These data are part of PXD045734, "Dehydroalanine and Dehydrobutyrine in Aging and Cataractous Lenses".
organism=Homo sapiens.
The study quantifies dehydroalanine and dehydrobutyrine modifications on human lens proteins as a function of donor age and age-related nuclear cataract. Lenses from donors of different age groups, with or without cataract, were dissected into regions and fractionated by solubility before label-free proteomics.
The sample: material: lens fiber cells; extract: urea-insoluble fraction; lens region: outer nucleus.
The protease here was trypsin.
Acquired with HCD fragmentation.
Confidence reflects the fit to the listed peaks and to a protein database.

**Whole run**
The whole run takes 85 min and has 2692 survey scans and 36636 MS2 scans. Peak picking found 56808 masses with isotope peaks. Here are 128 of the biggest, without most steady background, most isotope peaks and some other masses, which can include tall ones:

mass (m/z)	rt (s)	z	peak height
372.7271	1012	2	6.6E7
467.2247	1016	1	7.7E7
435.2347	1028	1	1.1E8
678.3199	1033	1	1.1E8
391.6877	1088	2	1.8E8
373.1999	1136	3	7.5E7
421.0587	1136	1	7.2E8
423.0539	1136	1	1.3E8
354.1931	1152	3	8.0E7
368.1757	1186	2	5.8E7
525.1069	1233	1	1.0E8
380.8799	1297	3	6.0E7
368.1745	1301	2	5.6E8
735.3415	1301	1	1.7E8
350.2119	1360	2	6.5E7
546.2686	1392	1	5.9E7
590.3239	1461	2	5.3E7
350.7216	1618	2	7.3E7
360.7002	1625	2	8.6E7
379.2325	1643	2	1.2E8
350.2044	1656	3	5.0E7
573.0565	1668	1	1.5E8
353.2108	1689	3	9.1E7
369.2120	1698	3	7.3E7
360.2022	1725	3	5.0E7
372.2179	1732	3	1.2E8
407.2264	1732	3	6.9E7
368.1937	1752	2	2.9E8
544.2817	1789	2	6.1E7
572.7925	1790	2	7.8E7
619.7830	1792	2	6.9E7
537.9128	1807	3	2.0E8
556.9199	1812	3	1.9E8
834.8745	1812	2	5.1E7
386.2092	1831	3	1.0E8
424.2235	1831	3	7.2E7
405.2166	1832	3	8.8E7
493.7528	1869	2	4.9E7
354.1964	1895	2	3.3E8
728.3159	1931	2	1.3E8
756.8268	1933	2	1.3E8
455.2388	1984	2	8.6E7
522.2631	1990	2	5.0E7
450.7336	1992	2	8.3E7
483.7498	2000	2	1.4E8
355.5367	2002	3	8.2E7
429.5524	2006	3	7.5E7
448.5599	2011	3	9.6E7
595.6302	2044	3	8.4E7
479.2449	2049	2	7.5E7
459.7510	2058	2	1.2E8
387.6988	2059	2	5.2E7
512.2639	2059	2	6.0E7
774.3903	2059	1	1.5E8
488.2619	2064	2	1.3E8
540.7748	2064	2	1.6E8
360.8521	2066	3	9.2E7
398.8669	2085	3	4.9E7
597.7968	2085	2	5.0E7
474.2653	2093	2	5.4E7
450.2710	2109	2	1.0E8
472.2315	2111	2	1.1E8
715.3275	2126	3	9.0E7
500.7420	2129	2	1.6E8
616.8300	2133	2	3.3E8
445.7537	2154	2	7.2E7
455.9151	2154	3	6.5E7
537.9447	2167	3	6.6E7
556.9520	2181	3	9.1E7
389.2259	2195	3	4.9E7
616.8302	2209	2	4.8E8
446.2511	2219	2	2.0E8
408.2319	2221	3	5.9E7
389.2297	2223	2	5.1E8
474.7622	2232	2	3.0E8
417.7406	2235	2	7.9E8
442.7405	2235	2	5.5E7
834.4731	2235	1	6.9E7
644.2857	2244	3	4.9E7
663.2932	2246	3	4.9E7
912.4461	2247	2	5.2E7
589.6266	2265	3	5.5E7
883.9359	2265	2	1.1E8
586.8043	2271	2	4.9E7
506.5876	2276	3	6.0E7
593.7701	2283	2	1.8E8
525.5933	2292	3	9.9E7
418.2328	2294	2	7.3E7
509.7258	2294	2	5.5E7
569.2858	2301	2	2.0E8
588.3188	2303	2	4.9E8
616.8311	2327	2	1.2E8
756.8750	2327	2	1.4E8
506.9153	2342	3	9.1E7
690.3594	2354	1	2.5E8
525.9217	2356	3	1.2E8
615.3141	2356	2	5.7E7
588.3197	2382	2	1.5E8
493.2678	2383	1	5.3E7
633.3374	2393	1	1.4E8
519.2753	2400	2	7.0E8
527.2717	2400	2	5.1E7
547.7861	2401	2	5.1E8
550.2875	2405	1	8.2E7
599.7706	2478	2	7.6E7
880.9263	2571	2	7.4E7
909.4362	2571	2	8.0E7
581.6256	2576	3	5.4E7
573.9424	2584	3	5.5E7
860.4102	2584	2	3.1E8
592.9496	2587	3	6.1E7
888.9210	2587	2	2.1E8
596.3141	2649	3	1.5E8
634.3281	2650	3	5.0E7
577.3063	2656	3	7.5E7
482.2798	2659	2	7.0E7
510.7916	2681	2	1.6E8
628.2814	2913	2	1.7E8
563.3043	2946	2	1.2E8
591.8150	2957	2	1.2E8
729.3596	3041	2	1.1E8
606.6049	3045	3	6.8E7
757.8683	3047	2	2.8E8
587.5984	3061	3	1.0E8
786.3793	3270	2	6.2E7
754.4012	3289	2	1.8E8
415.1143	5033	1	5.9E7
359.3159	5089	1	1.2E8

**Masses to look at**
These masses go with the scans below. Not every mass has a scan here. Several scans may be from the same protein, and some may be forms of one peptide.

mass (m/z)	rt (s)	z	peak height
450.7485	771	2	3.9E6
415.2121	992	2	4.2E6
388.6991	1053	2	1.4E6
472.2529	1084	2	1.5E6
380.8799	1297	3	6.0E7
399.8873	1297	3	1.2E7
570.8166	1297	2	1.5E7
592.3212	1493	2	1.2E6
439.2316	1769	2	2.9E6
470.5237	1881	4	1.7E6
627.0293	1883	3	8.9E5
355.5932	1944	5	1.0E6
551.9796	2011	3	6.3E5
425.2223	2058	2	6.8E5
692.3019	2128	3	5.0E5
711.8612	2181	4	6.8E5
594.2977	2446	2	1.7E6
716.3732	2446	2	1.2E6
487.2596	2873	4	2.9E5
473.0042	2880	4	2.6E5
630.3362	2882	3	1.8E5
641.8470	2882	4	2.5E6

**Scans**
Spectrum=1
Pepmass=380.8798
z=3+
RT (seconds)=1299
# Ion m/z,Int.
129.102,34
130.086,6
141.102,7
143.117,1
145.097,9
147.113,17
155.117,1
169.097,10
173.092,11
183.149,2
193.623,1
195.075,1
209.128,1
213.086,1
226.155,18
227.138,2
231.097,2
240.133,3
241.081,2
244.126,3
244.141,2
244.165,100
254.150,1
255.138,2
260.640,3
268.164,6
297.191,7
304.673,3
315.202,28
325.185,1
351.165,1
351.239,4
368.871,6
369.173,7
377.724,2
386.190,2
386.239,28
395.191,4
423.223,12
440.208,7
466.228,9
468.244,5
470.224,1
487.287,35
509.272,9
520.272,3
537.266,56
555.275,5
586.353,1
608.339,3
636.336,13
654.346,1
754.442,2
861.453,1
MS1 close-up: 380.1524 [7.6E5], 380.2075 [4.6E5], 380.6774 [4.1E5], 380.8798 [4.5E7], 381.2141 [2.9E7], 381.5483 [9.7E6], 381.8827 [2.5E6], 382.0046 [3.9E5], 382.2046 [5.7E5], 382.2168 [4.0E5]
Ions assigned: 147.113 -> y1 | 244.165 -> y2 | 315.202 -> y3 | 386.239 -> y4 | 193.623 -> y4^2+ | 487.287 -> y5 | 586.353 -> y6 | 754.442 -> y8 | 377.724 -> y8^2+ | 555.275 -> b5 | 654.346 -> b6 | 129.102 -> y1-H2O | 130.086 -> y1-NH3 | 226.155 -> y2-H2O | 227.138 -> y2-NH3 | 297.191 -> y3-H2O | 241.081 -> b2-H2O | 369.173 -> b3-H2O | 466.228 -> b4-H2O | 537.266 -> b5-H2O | 636.336 -> b6-H2O | 231.097 -> a2 | 141.102 -> int PA-CO | 145.097 -> int TA-CO | 169.097 -> int PA | 173.092 -> int TA | 240.133 -> int AAP | 268.164 -> int PAV
Proposed peptide: EEKPAVTAAPK
Est. probability: 99%

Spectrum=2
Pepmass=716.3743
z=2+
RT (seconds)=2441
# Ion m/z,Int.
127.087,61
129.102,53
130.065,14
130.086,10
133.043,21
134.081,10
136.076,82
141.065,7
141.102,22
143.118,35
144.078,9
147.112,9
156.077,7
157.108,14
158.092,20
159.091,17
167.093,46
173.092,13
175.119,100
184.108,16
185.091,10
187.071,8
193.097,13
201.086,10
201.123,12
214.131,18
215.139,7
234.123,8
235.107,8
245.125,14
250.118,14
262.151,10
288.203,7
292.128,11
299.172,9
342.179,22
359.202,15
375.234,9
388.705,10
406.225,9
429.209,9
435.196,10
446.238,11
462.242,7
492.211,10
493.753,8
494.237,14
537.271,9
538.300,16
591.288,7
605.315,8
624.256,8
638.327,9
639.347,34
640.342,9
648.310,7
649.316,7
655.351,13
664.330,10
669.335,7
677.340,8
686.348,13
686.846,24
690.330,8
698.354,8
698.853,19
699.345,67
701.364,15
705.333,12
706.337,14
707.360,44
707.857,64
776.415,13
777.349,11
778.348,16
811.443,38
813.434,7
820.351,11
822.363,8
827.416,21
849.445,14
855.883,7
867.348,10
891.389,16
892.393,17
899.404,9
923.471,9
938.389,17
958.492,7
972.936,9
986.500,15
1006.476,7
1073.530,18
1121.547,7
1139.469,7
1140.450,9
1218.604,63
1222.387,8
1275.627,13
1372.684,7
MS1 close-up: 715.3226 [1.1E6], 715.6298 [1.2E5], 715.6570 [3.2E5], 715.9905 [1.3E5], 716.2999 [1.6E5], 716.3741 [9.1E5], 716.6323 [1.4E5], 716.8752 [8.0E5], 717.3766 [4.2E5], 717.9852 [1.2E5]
Ions assigned: 175.119 -> y1 | 262.151 -> y2 | 359.202 -> y3 | 446.238 -> y4 | 827.416 -> y7 | 1121.547 -> y9 | 1218.604 -> y10 | 214.131 -> b1 | 605.315 -> b4 | 849.445 -> b6 | 986.500 -> b7 | 493.753 -> b7^2+ | 1073.530 -> b8 | 537.271 -> b8^2+ | 157.108 -> y1-H2O | 158.092 -> y1-NH3 | 245.125 -> y2-NH3 | 342.179 -> y3-NH3 | 429.209 -> y4-NH3 | 707.360 -> precursor-H2O^2+ | 707.857 -> precursor-NH3^2+
Proposed peptide: (cam)-RPFFPFHSPSR
Est. probability: 70%

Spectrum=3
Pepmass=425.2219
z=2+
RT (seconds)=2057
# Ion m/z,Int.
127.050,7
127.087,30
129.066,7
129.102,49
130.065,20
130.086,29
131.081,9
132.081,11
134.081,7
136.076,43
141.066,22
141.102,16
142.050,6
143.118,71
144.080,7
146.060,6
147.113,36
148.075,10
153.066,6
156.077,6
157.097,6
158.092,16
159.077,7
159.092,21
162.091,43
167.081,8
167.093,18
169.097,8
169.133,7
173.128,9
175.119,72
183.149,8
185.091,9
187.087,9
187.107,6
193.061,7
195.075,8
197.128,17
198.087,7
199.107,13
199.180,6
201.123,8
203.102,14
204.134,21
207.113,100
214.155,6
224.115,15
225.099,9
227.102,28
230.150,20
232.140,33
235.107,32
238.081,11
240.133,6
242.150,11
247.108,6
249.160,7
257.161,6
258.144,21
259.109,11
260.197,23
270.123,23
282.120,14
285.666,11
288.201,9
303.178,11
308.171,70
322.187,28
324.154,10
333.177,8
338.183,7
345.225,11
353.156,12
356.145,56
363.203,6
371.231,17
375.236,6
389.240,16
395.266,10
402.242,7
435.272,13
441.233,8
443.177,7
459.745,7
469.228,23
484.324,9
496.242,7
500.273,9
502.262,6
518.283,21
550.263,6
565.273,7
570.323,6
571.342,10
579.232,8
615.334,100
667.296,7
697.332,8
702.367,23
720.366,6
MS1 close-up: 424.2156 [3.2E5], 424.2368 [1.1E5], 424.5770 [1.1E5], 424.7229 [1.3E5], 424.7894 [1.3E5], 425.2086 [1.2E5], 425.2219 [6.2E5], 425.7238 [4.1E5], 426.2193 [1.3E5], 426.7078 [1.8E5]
Ions assigned: 147.113 -> y1 | 260.197 -> y2 | 389.240 -> y3 | 518.283 -> y4 | 615.334 -> y5 | 308.171 -> y5^2+ | 702.367 -> y6 | 235.107 -> b2 | 129.102 -> y1-H2O | 130.086 -> y1-NH3 | 371.231 -> y3-H2O | 500.273 -> y4-H2O | 207.113 -> a2 | 356.145 -> int PEE | 443.177 -> int SPEE | 469.228 -> int PEEL
Proposed peptide: FSPEELK
Est. probability: 99%

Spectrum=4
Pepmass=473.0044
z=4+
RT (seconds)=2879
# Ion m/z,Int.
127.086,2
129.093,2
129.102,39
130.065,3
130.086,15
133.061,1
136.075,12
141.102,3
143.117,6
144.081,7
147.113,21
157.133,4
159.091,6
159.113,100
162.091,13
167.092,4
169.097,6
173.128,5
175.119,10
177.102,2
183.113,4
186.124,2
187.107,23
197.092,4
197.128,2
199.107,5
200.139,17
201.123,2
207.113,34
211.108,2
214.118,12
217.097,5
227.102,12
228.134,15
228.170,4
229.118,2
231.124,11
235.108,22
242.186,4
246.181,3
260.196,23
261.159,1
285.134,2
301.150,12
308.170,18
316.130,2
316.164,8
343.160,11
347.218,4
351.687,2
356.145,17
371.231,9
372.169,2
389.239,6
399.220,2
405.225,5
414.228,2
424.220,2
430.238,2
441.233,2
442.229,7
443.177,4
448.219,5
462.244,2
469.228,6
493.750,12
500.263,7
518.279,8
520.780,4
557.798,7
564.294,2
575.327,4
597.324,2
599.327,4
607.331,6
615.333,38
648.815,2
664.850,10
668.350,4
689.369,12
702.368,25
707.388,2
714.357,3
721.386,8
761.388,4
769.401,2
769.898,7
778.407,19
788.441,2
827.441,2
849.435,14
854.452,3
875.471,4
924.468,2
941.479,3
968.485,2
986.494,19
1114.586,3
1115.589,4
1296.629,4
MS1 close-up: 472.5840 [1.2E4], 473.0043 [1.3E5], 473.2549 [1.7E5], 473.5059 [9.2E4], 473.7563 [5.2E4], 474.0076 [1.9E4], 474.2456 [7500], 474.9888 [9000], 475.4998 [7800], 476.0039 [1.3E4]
Relative to scan 3, the neutral mass is about 1039.56 Da heavier. Shared peaks include that scan's b2, y1, y2, y3, y4, y5, y5^2+ and y6.
Ions assigned: 147.113 -> y1 | 260.196 -> y2 | 389.239 -> y3 | 518.279 -> y4 | 615.333 -> y5 | 308.170 -> y5^2+ | 702.368 -> y6 | 351.687 -> y6^2+ | 849.435 -> y7 | 986.494 -> y8 | 493.750 -> y8^2+ | 1114.586 -> y9 | 557.798 -> y9^2+ | 607.331 -> y10^2+ | 405.225 -> y10^3+ | 664.850 -> y11^2+ | 721.386 -> y12^2+ | 778.407 -> y13^2+ | 235.108 -> b2 | 448.219 -> b4 | 520.780 -> b9^2+ | 129.102 -> y1-H2O | 130.086 -> y1-NH3 | 242.186 -> y2-H2O | 371.231 -> y3-H2O | 597.324 -> y5-H2O | 968.485 -> y8-H2O | 769.401 -> y13-H2O^2+ | 769.898 -> y13-NH3^2+ | 217.097 -> b2-H2O | 316.164 -> b3-H2O | 207.113 -> a2 | 159.113 -> int SV-CO | 169.097 -> int SV-H2O | 186.124 -> int VN-CO | 187.107 -> int SV | 199.107 -> int PE-CO | 200.139 -> int NL-CO | 201.123 -> int LD-CO | 214.118 -> int VN | 227.102 -> int PE | 228.134 -> int NL | 228.170 -> int VK | 229.118 -> int LD | 285.134 -> int HF | 301.150 -> int SVN | 343.160 -> int NLD | 356.145 -> int PEE | 372.169 -> int HFS | 442.229 -> int VNLD | 443.177 -> int SPEE | 469.228 -> int PEEL | 500.263 -> int KHFS | 1115.589 -> y9 iso1
Proposed peptide: FSVNLDVKHFSPEELK
Est. probability: 99%

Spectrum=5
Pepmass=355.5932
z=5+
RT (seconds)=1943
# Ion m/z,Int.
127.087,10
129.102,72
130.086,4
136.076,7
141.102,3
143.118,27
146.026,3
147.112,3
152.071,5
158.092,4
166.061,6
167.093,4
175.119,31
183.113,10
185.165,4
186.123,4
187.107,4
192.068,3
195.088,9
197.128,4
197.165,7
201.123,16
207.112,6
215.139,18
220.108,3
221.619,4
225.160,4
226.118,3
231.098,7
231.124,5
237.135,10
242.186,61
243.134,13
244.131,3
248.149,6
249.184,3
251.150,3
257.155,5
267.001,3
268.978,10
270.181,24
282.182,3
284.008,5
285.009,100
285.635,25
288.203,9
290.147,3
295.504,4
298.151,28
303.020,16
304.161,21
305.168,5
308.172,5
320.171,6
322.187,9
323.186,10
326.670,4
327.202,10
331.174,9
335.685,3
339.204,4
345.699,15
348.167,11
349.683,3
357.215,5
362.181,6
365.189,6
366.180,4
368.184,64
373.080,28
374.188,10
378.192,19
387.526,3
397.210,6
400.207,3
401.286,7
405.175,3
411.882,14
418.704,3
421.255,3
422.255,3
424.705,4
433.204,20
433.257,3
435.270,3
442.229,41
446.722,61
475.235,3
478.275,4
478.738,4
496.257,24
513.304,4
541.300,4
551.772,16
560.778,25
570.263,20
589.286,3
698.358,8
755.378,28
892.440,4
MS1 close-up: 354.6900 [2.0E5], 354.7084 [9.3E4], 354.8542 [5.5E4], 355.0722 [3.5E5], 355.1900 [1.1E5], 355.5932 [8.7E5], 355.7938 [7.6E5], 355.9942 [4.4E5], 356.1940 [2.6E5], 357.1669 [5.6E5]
Ions assigned: 175.119 -> y1 | 304.161 -> y2 | 433.204 -> y3 | 570.263 -> y4 | 285.635 -> y4^2+ | 698.358 -> y5 | 349.683 -> y5^2+ | 755.378 -> y6 | 378.192 -> y6^2+ | 892.440 -> y7 | 446.722 -> y7^2+ | 298.151 -> y7^3+ | 496.257 -> y8^2+ | 331.174 -> y8^3+ | 560.778 -> y9^2+ | 374.188 -> y9^3+ | 411.882 -> y10^3+ | 270.181 -> b2 | 327.202 -> b3 | 442.229 -> b4 | 541.300 -> b5 | 158.092 -> y1-NH3 | 551.772 -> y9-H2O^2+ | 129.102 -> a1 | 242.186 -> a2 | 513.304 -> a5 | 167.093 -> int HG-CO | 186.123 -> int GK | 195.088 -> int HG | 215.139 -> int IE-CO | 237.135 -> int VH | 243.134 -> int IE | 348.167 -> int EVH-H2O | 366.180 -> int EVH
Proposed peptide: (cam)-VLGDVIEVHGKHEER
Est. probability: 75%

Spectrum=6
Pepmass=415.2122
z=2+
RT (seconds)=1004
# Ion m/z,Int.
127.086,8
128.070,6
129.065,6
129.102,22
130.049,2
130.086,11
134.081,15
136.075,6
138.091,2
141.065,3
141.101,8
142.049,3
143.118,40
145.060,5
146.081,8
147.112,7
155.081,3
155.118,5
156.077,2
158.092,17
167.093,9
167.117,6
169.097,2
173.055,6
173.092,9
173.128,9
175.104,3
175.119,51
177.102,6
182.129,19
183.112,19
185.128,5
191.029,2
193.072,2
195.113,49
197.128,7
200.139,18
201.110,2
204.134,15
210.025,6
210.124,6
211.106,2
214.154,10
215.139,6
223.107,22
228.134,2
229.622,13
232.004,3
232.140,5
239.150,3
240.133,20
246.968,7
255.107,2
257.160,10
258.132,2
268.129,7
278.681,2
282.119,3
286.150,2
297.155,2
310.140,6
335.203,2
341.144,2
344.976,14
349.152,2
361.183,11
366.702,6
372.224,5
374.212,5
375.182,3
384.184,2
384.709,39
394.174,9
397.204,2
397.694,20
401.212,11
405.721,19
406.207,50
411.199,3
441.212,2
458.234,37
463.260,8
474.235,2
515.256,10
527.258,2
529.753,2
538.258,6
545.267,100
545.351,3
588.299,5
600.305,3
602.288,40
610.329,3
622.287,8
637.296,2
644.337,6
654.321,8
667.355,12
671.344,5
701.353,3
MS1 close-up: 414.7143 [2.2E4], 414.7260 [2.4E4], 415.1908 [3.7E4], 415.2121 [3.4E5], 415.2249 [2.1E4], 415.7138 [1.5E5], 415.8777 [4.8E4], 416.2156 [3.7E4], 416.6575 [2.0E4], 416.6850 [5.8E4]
Ions assigned: 175.119 -> y1 | 401.212 -> y3 | 458.234 -> y4 | 229.622 -> y4^2+ | 545.267 -> y5 | 644.337 -> y6 | 286.150 -> y2-H2O | 384.184 -> y3-NH3 | 441.212 -> y4-NH3 | 527.258 -> y5-H2O | 268.129 -> b2-NH3 | 411.199 -> b4-H2O | 637.296 -> b6-H2O | 158.092 -> a1 | 257.160 -> a2 | 406.207 -> precursor-H2O^2+
Proposed peptide: (cam)-QVSGPER
Est. probability: 35%
Alternative assignments: QVSGPE(cam)R (prob. 35%)

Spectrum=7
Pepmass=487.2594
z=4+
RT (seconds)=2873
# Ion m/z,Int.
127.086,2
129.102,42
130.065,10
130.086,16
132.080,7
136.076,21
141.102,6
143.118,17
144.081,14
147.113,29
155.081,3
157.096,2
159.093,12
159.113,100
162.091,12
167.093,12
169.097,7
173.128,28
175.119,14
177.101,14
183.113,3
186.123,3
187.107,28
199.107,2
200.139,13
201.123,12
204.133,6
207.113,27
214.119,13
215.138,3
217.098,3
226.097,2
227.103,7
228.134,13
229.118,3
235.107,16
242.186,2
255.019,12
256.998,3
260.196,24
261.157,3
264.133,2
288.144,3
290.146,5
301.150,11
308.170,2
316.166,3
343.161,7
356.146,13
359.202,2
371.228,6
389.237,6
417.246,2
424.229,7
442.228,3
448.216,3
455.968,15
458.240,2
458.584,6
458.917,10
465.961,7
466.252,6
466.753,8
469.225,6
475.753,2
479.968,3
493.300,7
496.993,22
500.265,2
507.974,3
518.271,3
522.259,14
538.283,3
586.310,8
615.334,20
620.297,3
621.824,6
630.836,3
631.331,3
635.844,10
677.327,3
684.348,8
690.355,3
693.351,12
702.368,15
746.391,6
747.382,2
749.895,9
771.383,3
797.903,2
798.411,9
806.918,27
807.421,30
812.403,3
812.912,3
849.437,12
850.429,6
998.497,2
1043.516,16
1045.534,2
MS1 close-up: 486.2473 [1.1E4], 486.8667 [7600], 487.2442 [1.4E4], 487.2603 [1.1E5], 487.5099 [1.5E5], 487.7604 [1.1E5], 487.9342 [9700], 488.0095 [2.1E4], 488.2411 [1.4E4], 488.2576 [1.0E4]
Relative to scan 4, this peptide measures about 57.02 Da heavier. Shared peaks include that scan's b4, y1, y2, y3, y5, y5^2+, y6 and y7. Shifted by that mass, divided by the ion's charge: scan 4's y8 to 1043.516, y8^2+ to 522.259, y9^2+ to 586.310, y10^2+ to 635.844, y10^3+ to 424.229.
Ions assigned: 147.113 -> y1 | 260.196 -> y2 | 389.237 -> y3 | 615.334 -> y5 | 308.170 -> y5^2+ | 702.368 -> y6 | 849.437 -> y7 | 1043.516 -> y8 | 522.259 -> y8^2+ | 586.310 -> y9^2+ | 635.844 -> y10^2+ | 424.229 -> y10^3+ | 693.351 -> y11^2+ | 749.895 -> y12^2+ | 500.265 -> y12^3+ | 806.918 -> y13^2+ | 538.283 -> y13^3+ | 235.107 -> b2 | 448.216 -> b4 | 129.102 -> y1-H2O | 130.086 -> y1-NH3 | 242.186 -> y2-H2O | 371.228 -> y3-H2O | 684.348 -> y6-H2O | 797.903 -> y13-H2O^2+ | 798.411 -> y13-NH3^2+ | 217.098 -> b2-H2O | 316.166 -> b3-H2O | 207.113 -> a2 | 301.150 -> int SVN | 343.161 -> int NLD | 356.146 -> int PEE | 442.228 -> int VNLD | 469.225 -> int PEEL | 807.421 -> y13^2+ iso1
Proposed peptide: FSVNLDVKH(cam)FSPEELK
Est. probability: 90%

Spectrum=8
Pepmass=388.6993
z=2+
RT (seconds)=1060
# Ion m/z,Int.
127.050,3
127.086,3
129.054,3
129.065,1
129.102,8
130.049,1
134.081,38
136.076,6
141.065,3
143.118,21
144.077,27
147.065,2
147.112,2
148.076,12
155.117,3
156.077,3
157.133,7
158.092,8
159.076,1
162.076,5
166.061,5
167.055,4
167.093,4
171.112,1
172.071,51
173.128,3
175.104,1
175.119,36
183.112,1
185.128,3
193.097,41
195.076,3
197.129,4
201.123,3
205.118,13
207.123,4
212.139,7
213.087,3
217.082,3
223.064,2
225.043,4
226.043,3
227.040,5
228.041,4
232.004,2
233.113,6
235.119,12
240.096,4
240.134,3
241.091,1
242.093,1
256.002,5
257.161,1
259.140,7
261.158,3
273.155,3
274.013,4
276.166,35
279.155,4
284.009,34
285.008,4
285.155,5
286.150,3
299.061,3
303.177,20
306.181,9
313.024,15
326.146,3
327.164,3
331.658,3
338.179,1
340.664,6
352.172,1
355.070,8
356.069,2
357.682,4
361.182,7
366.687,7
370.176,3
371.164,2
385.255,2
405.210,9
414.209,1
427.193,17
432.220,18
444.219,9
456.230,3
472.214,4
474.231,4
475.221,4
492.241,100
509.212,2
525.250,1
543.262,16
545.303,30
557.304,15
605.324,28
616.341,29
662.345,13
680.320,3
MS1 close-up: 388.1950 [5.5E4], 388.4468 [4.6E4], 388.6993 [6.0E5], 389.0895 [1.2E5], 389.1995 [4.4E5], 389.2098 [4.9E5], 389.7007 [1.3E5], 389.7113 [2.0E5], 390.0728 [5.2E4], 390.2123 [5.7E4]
Ions assigned: 175.119 -> y1 | 276.166 -> y2 | 405.210 -> y3 | 492.241 -> y4 | 605.324 -> y5 | 662.345 -> y6 | 172.071 -> b2 | 285.155 -> b3 | 158.092 -> y1-NH3 | 259.140 -> y2-NH3 | 474.231 -> y4-H2O | 144.077 -> a2 | 257.161 -> a3
Proposed peptide: (cam)-GGISETR
Est. probability: 90%

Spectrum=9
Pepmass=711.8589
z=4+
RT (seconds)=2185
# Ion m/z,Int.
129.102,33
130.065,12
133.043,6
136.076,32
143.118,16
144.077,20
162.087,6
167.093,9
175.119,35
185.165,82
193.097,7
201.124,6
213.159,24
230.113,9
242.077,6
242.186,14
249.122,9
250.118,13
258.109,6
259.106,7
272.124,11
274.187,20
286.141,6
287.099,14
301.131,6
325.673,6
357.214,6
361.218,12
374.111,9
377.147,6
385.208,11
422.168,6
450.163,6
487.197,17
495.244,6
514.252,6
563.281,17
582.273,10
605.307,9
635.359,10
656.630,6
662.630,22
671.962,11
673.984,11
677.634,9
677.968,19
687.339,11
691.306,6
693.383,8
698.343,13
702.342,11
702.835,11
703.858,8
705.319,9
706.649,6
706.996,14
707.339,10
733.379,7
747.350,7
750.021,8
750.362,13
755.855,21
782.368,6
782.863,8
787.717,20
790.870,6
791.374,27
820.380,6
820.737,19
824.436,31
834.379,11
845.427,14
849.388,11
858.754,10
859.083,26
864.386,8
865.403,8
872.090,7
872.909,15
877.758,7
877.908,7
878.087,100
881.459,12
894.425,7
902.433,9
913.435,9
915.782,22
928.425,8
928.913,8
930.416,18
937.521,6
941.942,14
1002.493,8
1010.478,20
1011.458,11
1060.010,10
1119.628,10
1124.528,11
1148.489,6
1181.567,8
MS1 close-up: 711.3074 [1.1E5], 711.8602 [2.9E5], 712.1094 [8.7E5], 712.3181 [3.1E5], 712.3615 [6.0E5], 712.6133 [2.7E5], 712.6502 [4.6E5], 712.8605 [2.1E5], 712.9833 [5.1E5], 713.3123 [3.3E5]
Ions assigned: 175.119 -> y1 | 845.427 -> y7 | 820.380 -> y13^2+ | 913.435 -> y14^2+ | 941.942 -> y15^2+ | 1010.478 -> y16^2+ | 673.984 -> y16^3+ | 1060.010 -> y17^2+ | 1124.528 -> y18^2+ | 750.021 -> y18^3+ | 787.717 -> y19^3+ | 820.737 -> y20^3+ | 859.083 -> y21^3+ | 878.087 -> y22^3+ | 915.782 -> y23^3+ | 213.159 -> b2 | 385.208 -> b4 | 185.165 -> a2 | 242.186 -> a3 | 357.214 -> a4 | 272.124 -> int GDV | 286.141 -> int LGD | 750.362 -> y18^3+ iso1
Proposed peptide: VLGDVIEVHGK(cm)HEERQDEHGFISR
Est. probability: 70%

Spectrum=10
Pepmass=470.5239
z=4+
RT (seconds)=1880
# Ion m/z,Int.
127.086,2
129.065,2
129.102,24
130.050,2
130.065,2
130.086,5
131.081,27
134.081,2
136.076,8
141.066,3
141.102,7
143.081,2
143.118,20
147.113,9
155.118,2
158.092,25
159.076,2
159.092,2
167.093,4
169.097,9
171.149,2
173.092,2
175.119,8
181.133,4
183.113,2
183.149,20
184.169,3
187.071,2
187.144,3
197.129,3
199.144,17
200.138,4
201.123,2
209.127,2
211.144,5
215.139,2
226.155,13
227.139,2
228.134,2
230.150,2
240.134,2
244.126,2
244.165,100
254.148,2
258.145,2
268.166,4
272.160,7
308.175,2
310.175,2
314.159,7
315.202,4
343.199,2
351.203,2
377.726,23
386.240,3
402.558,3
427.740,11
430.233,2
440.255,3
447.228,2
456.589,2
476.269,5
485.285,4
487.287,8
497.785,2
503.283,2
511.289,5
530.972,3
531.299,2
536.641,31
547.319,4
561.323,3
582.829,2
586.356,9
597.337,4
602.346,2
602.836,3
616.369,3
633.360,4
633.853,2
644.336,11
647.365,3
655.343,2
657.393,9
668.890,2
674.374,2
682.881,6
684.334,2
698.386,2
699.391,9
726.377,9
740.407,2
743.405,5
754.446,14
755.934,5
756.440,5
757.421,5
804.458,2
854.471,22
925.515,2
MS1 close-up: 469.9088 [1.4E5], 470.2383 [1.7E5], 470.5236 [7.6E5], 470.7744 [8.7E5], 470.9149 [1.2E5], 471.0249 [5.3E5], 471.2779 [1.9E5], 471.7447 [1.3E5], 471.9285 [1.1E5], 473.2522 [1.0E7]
Compared with scan 1, this peptide measures about 738.45 Da heavier. Shared peaks include that scan's y1, y2, y3, y4, y5, y6, y8 and y8^2+.
Ions assigned: 147.113 -> y1 | 244.165 -> y2 | 315.202 -> y3 | 386.240 -> y4 | 487.287 -> y5 | 586.356 -> y6 | 657.393 -> y7 | 754.446 -> y8 | 377.726 -> y8^2+ | 699.391 -> y13^2+ | 755.934 -> y14^2+ | 804.458 -> y15^2+ | 536.641 -> y15^3+ | 159.076 -> b1 | 272.160 -> b2 | 647.365 -> b11^2+ | 129.102 -> y1-H2O | 130.086 -> y1-NH3 | 226.155 -> y2-H2O | 227.139 -> y2-NH3 | 497.785 -> y10-NH3^2+ | 254.148 -> b2-H2O | 351.203 -> b3-H2O | 602.836 -> b10-H2O^2+ | 131.081 -> a1 | 141.102 -> int PA-CO | 143.081 -> int AA | 169.097 -> int PA | 173.092 -> int TA | 183.113 -> int VT-H2O | 183.149 -> int IP-CO | 187.144 -> int IT-CO | 197.129 -> int IT-H2O | 201.123 -> int VT | 211.144 -> int IP | 215.139 -> int IT | 230.150 -> int EK-CO | 240.134 -> int AAP | 258.145 -> int EK | 268.166 -> int PAV | 343.199 -> int AVTA | 511.289 -> int PAVTAA | 597.337 -> int PITRE | 726.377 -> int PITREE | 756.440 -> y14^2+ iso1
Proposed peptide: (cam)-TIPITREEKPAVTAAPK
Est. probability: 85%

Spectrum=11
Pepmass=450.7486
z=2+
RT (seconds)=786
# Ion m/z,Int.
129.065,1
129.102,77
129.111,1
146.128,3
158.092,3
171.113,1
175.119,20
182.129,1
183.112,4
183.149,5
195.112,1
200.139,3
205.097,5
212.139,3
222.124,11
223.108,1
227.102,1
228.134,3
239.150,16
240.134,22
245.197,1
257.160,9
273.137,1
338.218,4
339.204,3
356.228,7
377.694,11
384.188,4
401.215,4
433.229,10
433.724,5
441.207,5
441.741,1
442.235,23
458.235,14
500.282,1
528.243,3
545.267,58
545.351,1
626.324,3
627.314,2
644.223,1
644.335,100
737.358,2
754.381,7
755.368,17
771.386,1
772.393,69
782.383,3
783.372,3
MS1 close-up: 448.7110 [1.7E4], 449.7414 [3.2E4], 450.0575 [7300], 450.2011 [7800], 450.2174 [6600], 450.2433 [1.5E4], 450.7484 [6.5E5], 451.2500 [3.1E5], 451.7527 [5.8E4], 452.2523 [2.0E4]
Ions assigned: 175.119 -> y1 | 401.215 -> y3 | 458.235 -> y4 | 545.267 -> y5 | 273.137 -> y5^2+ | 644.335 -> y6 | 772.393 -> y7 | 257.160 -> b2 | 356.228 -> b3 | 500.282 -> b5 | 158.092 -> y1-NH3 | 384.188 -> y3-NH3 | 441.207 -> y4-NH3 | 528.243 -> y5-NH3 | 626.324 -> y6-H2O | 627.314 -> y6-NH3 | 754.381 -> y7-H2O | 755.368 -> y7-NH3 | 377.694 -> y7-H2O^2+ | 239.150 -> b2-H2O | 240.134 -> b2-NH3 | 338.218 -> b3-H2O | 339.204 -> b3-NH3 | 441.741 -> precursor-H2O^2+ | 442.235 -> precursor-NH3^2+ | 200.139 -> int QV-CO | 227.102 -> int PE | 228.134 -> int QV
Proposed peptide: KQVSGPER
Est. probability: 99%

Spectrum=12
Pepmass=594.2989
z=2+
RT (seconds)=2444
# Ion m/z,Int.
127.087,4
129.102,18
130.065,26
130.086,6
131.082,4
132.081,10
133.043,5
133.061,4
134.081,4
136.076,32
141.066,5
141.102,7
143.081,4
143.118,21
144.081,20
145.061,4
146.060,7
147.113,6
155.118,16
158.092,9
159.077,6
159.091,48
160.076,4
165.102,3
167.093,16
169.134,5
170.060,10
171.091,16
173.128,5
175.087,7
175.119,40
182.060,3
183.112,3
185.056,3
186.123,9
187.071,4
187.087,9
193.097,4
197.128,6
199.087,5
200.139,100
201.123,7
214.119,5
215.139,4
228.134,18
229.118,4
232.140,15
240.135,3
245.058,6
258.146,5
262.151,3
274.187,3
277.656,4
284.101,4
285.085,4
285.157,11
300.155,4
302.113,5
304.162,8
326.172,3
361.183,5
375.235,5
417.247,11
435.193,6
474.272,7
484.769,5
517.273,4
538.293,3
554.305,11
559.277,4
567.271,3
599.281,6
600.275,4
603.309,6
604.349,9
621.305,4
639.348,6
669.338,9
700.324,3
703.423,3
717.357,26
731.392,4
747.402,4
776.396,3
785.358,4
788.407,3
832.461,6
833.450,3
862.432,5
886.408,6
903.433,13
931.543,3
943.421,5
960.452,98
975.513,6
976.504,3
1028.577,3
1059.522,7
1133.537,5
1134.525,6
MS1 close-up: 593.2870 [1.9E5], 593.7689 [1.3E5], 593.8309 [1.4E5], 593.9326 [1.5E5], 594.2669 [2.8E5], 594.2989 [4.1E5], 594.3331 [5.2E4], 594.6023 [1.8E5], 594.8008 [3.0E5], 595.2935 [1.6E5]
Ions assigned: 175.119 -> y1 | 232.140 -> y2 | 361.183 -> y3 | 603.309 -> y5 | 717.357 -> y6 | 903.433 -> y7 | 960.452 -> y8 | 1059.522 -> y9 | 228.134 -> b2 | 285.157 -> b3 | 158.092 -> y1-NH3 | 700.324 -> y6-NH3 | 886.408 -> y7-NH3 | 943.421 -> y8-NH3 | 567.271 -> b5-H2O | 200.139 -> a2 | 159.077 -> int EG-CO | 187.071 -> int EG | 300.155 -> int LEG | 159.091 -> immonium W
Proposed peptide: (cam)-AVGWNELEGR
Est. probability: 85%

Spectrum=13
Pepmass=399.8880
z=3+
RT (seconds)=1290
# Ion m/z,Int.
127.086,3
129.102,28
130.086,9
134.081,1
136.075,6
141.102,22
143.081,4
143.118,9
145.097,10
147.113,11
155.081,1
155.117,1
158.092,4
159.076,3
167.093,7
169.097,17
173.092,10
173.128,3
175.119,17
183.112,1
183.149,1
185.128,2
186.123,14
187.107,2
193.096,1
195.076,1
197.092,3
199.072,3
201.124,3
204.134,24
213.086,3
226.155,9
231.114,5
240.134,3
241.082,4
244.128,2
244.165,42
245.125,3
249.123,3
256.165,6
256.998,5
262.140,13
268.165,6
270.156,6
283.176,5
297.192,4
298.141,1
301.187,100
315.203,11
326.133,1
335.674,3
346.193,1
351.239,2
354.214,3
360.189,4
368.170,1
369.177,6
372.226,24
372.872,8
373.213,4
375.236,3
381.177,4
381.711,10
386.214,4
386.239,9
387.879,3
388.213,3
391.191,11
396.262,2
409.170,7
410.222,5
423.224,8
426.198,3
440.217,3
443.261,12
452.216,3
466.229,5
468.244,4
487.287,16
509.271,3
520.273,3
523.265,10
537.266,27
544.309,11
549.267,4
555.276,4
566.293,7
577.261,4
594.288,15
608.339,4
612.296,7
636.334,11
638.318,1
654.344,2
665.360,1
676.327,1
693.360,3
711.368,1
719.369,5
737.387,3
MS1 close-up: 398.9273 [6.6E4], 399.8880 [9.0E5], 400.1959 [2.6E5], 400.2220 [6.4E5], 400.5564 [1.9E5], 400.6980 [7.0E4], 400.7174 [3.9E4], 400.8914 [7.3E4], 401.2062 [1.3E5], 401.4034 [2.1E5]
Against scan 1, the neutral mass is about 57.02 Da heavier. Recurring here: that scan's b5 and b6. Moved by the same mass: scan 1's y1 to 204.134, y2 to 301.187, y3 to 372.226, y4 to 443.261, y5 to 544.309.
Ions assigned: 204.134 -> y1 | 301.187 -> y2 | 372.226 -> y3 | 443.261 -> y4 | 544.309 -> y5 | 555.276 -> b5 | 654.344 -> b6 | 186.123 -> y1-H2O | 187.107 -> y1-NH3 | 283.176 -> y2-H2O | 354.214 -> y3-H2O | 241.082 -> b2-H2O | 369.177 -> b3-H2O | 466.229 -> b4-H2O | 537.266 -> b5-H2O | 636.334 -> b6-H2O | 737.387 -> b7-H2O | 240.134 -> int AAP | 244.128 -> int TAA | 268.165 -> int PAV | 297.192 -> int KPA | 396.262 -> int KPAV
Proposed peptide: EEKPAVTAAPK(cam)
Est. probability: 55%

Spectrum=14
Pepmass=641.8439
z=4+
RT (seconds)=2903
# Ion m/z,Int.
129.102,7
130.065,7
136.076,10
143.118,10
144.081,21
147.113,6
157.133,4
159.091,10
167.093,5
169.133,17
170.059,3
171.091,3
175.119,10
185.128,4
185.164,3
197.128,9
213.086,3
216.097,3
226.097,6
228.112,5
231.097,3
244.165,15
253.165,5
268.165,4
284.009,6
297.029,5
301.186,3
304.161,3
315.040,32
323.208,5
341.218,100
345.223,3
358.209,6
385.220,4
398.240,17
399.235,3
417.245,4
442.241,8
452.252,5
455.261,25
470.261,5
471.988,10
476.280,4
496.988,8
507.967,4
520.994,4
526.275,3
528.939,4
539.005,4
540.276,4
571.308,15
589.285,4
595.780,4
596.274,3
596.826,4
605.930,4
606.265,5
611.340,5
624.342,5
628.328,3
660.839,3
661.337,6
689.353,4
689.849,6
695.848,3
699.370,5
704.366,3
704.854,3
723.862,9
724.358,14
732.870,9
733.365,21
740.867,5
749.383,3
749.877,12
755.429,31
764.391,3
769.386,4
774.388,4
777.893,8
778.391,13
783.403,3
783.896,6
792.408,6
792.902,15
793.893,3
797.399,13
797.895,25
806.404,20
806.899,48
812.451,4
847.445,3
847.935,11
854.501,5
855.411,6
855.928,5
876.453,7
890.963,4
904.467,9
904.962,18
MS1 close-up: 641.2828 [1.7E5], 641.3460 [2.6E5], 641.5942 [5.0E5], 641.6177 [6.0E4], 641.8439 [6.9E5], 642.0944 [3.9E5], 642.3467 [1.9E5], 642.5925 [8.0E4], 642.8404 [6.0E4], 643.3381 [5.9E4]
Ions assigned: nothing assigned
Proposed peptide: none found

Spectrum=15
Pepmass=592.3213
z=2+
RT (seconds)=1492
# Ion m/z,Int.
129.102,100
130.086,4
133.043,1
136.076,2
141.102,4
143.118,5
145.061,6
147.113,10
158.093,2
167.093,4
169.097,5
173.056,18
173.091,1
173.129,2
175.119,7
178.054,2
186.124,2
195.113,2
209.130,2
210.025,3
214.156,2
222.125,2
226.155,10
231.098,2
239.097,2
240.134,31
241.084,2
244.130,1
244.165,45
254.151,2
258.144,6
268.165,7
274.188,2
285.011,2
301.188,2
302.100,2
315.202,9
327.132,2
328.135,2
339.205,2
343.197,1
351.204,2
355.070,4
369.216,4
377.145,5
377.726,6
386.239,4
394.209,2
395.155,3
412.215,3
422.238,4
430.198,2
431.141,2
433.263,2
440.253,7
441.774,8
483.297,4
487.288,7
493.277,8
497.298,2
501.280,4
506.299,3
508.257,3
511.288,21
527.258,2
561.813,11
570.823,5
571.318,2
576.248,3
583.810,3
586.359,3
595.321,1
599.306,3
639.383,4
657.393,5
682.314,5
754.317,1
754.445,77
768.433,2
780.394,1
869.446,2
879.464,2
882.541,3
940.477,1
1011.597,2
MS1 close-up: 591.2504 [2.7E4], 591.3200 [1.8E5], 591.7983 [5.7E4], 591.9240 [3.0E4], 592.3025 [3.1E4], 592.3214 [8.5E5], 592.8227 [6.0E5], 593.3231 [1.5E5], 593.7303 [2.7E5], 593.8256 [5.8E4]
Relative to scan 1, the neutral mass is about 43.01 Da heavier. Recurring here: that scan's y1, y2, y3, y4, y5, y6, y8 and y8^2+.
Ions assigned: 147.113 -> y1 | 244.165 -> y2 | 315.202 -> y3 | 386.239 -> y4 | 487.288 -> y5 | 586.359 -> y6 | 657.393 -> y7 | 754.445 -> y8 | 377.726 -> y8^2+ | 882.541 -> y9 | 441.774 -> y9^2+ | 506.299 -> y10^2+ | 173.056 -> b1 | 302.100 -> b2 | 430.198 -> b3 | 940.477 -> b9 | 129.102 -> y1-H2O | 130.086 -> y1-NH3 | 226.155 -> y2-H2O | 369.216 -> y4-NH3 | 639.383 -> y7-H2O | 433.263 -> y9-NH3^2+ | 780.394 -> b7-H2O | 145.061 -> a1 | 583.810 -> precursor-NH3^2+ | 141.102 -> int PA-CO | 169.097 -> int PA | 173.091 -> int TA | 240.134 -> int AAP | 244.130 -> int TAA | 258.144 -> int EK | 268.165 -> int PAV | 343.197 -> int AVTA | 440.253 -> int PAVTA | 511.288 -> int PAVTAA
Proposed peptide: (carb)-EEKPAVTAAPK
Est. probability: 90%

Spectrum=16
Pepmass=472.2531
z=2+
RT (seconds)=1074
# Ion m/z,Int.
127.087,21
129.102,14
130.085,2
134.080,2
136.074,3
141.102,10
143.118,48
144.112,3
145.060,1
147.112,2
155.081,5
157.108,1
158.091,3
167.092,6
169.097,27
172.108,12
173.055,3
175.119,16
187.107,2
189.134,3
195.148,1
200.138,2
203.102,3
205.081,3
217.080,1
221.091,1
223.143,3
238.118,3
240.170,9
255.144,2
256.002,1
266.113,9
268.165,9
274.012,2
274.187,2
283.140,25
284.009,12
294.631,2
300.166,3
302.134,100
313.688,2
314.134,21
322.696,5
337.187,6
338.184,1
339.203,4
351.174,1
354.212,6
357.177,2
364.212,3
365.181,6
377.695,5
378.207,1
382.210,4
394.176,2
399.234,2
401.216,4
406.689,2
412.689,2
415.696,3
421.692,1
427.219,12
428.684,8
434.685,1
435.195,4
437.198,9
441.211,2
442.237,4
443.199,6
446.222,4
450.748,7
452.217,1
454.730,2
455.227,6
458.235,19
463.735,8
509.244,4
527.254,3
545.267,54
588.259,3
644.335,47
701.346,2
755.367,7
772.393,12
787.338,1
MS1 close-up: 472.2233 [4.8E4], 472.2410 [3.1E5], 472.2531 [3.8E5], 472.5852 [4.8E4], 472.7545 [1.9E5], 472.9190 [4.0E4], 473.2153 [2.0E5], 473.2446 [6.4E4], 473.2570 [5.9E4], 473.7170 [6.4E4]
Against scan 11, the neutral mass is about 43.01 Da heavier. Recurring here: that scan's y1, y3, y4, y5, y6 and y7. Moved by the same mass: scan 11's b2 to 300.166, b3 to 399.234.
Ions assigned: 175.119 -> y1 | 401.216 -> y3 | 458.235 -> y4 | 545.267 -> y5 | 644.335 -> y6 | 772.393 -> y7 | 172.108 -> b1 | 300.166 -> b2 | 399.234 -> b3 | 157.108 -> y1-H2O | 158.091 -> y1-NH3 | 441.211 -> y4-NH3 | 527.254 -> y5-H2O | 755.367 -> y7-NH3 | 377.695 -> y7-H2O^2+ | 283.140 -> b2-NH3 | 382.210 -> b3-NH3 | 144.112 -> a1 | 463.735 -> precursor-NH3^2+
Proposed peptide: (carb)-KQVSGPER
Est. probability: 90%

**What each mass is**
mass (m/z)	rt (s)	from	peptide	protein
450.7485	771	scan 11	KQVSGPER	CRYAB
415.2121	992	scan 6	(cam)-QVSGPER (only a guess)	CRYAB, if the peptide is right
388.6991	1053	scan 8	(cam)-GGISETR	EPB41 (or a close relative)
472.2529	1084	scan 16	(carb)-KQVSGPER	CRYAB
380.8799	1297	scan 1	EEKPAVTAAPK	CRYAB
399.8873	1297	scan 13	EEKPAVTAAPK(cam) (uncertain)	CRYAB, if the peptide is right
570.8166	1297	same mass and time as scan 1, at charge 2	EEKPAVTAAPK	CRYAB
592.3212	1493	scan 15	(carb)-EEKPAVTAAPK	CRYAB
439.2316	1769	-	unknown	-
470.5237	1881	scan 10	(cam)-TIPITREEKPAVTAAPK	CRYAB
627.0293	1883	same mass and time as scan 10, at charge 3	(cam)-TIPITREEKPAVTAAPK	CRYAB
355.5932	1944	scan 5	(cam)-VLGDVIEVHGKHEER (uncertain)	CRYAB, if the peptide is right
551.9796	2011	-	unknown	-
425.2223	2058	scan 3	FSPEELK	CRYAB
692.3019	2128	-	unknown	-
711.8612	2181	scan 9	VLGDVIEVHGK(cm)HEERQDEHGFISR (uncertain)	CRYAB, if the peptide is right
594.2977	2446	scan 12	(cam)-AVGWNELEGR	PCBD1
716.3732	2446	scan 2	(cam)-RPFFPFHSPSR (uncertain)	CRYAB, if the peptide is right
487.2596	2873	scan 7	FSVNLDVKH(cam)FSPEELK	CRYAB
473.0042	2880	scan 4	FSVNLDVKHFSPEELK	CRYAB
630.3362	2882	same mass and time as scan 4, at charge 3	FSVNLDVKHFSPEELK	CRYAB
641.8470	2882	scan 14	unknown	-

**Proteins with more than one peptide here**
- Scans 1, 3, 4, 7, 10, 11, 15 and 16: 5 peptides of Alpha-crystallin B chain (CRYAB, P02511). These scans cover residues 75-90 and 150-174 of its 175 residues. Scans 2, 5, 6, 9 and 13 may belong here too.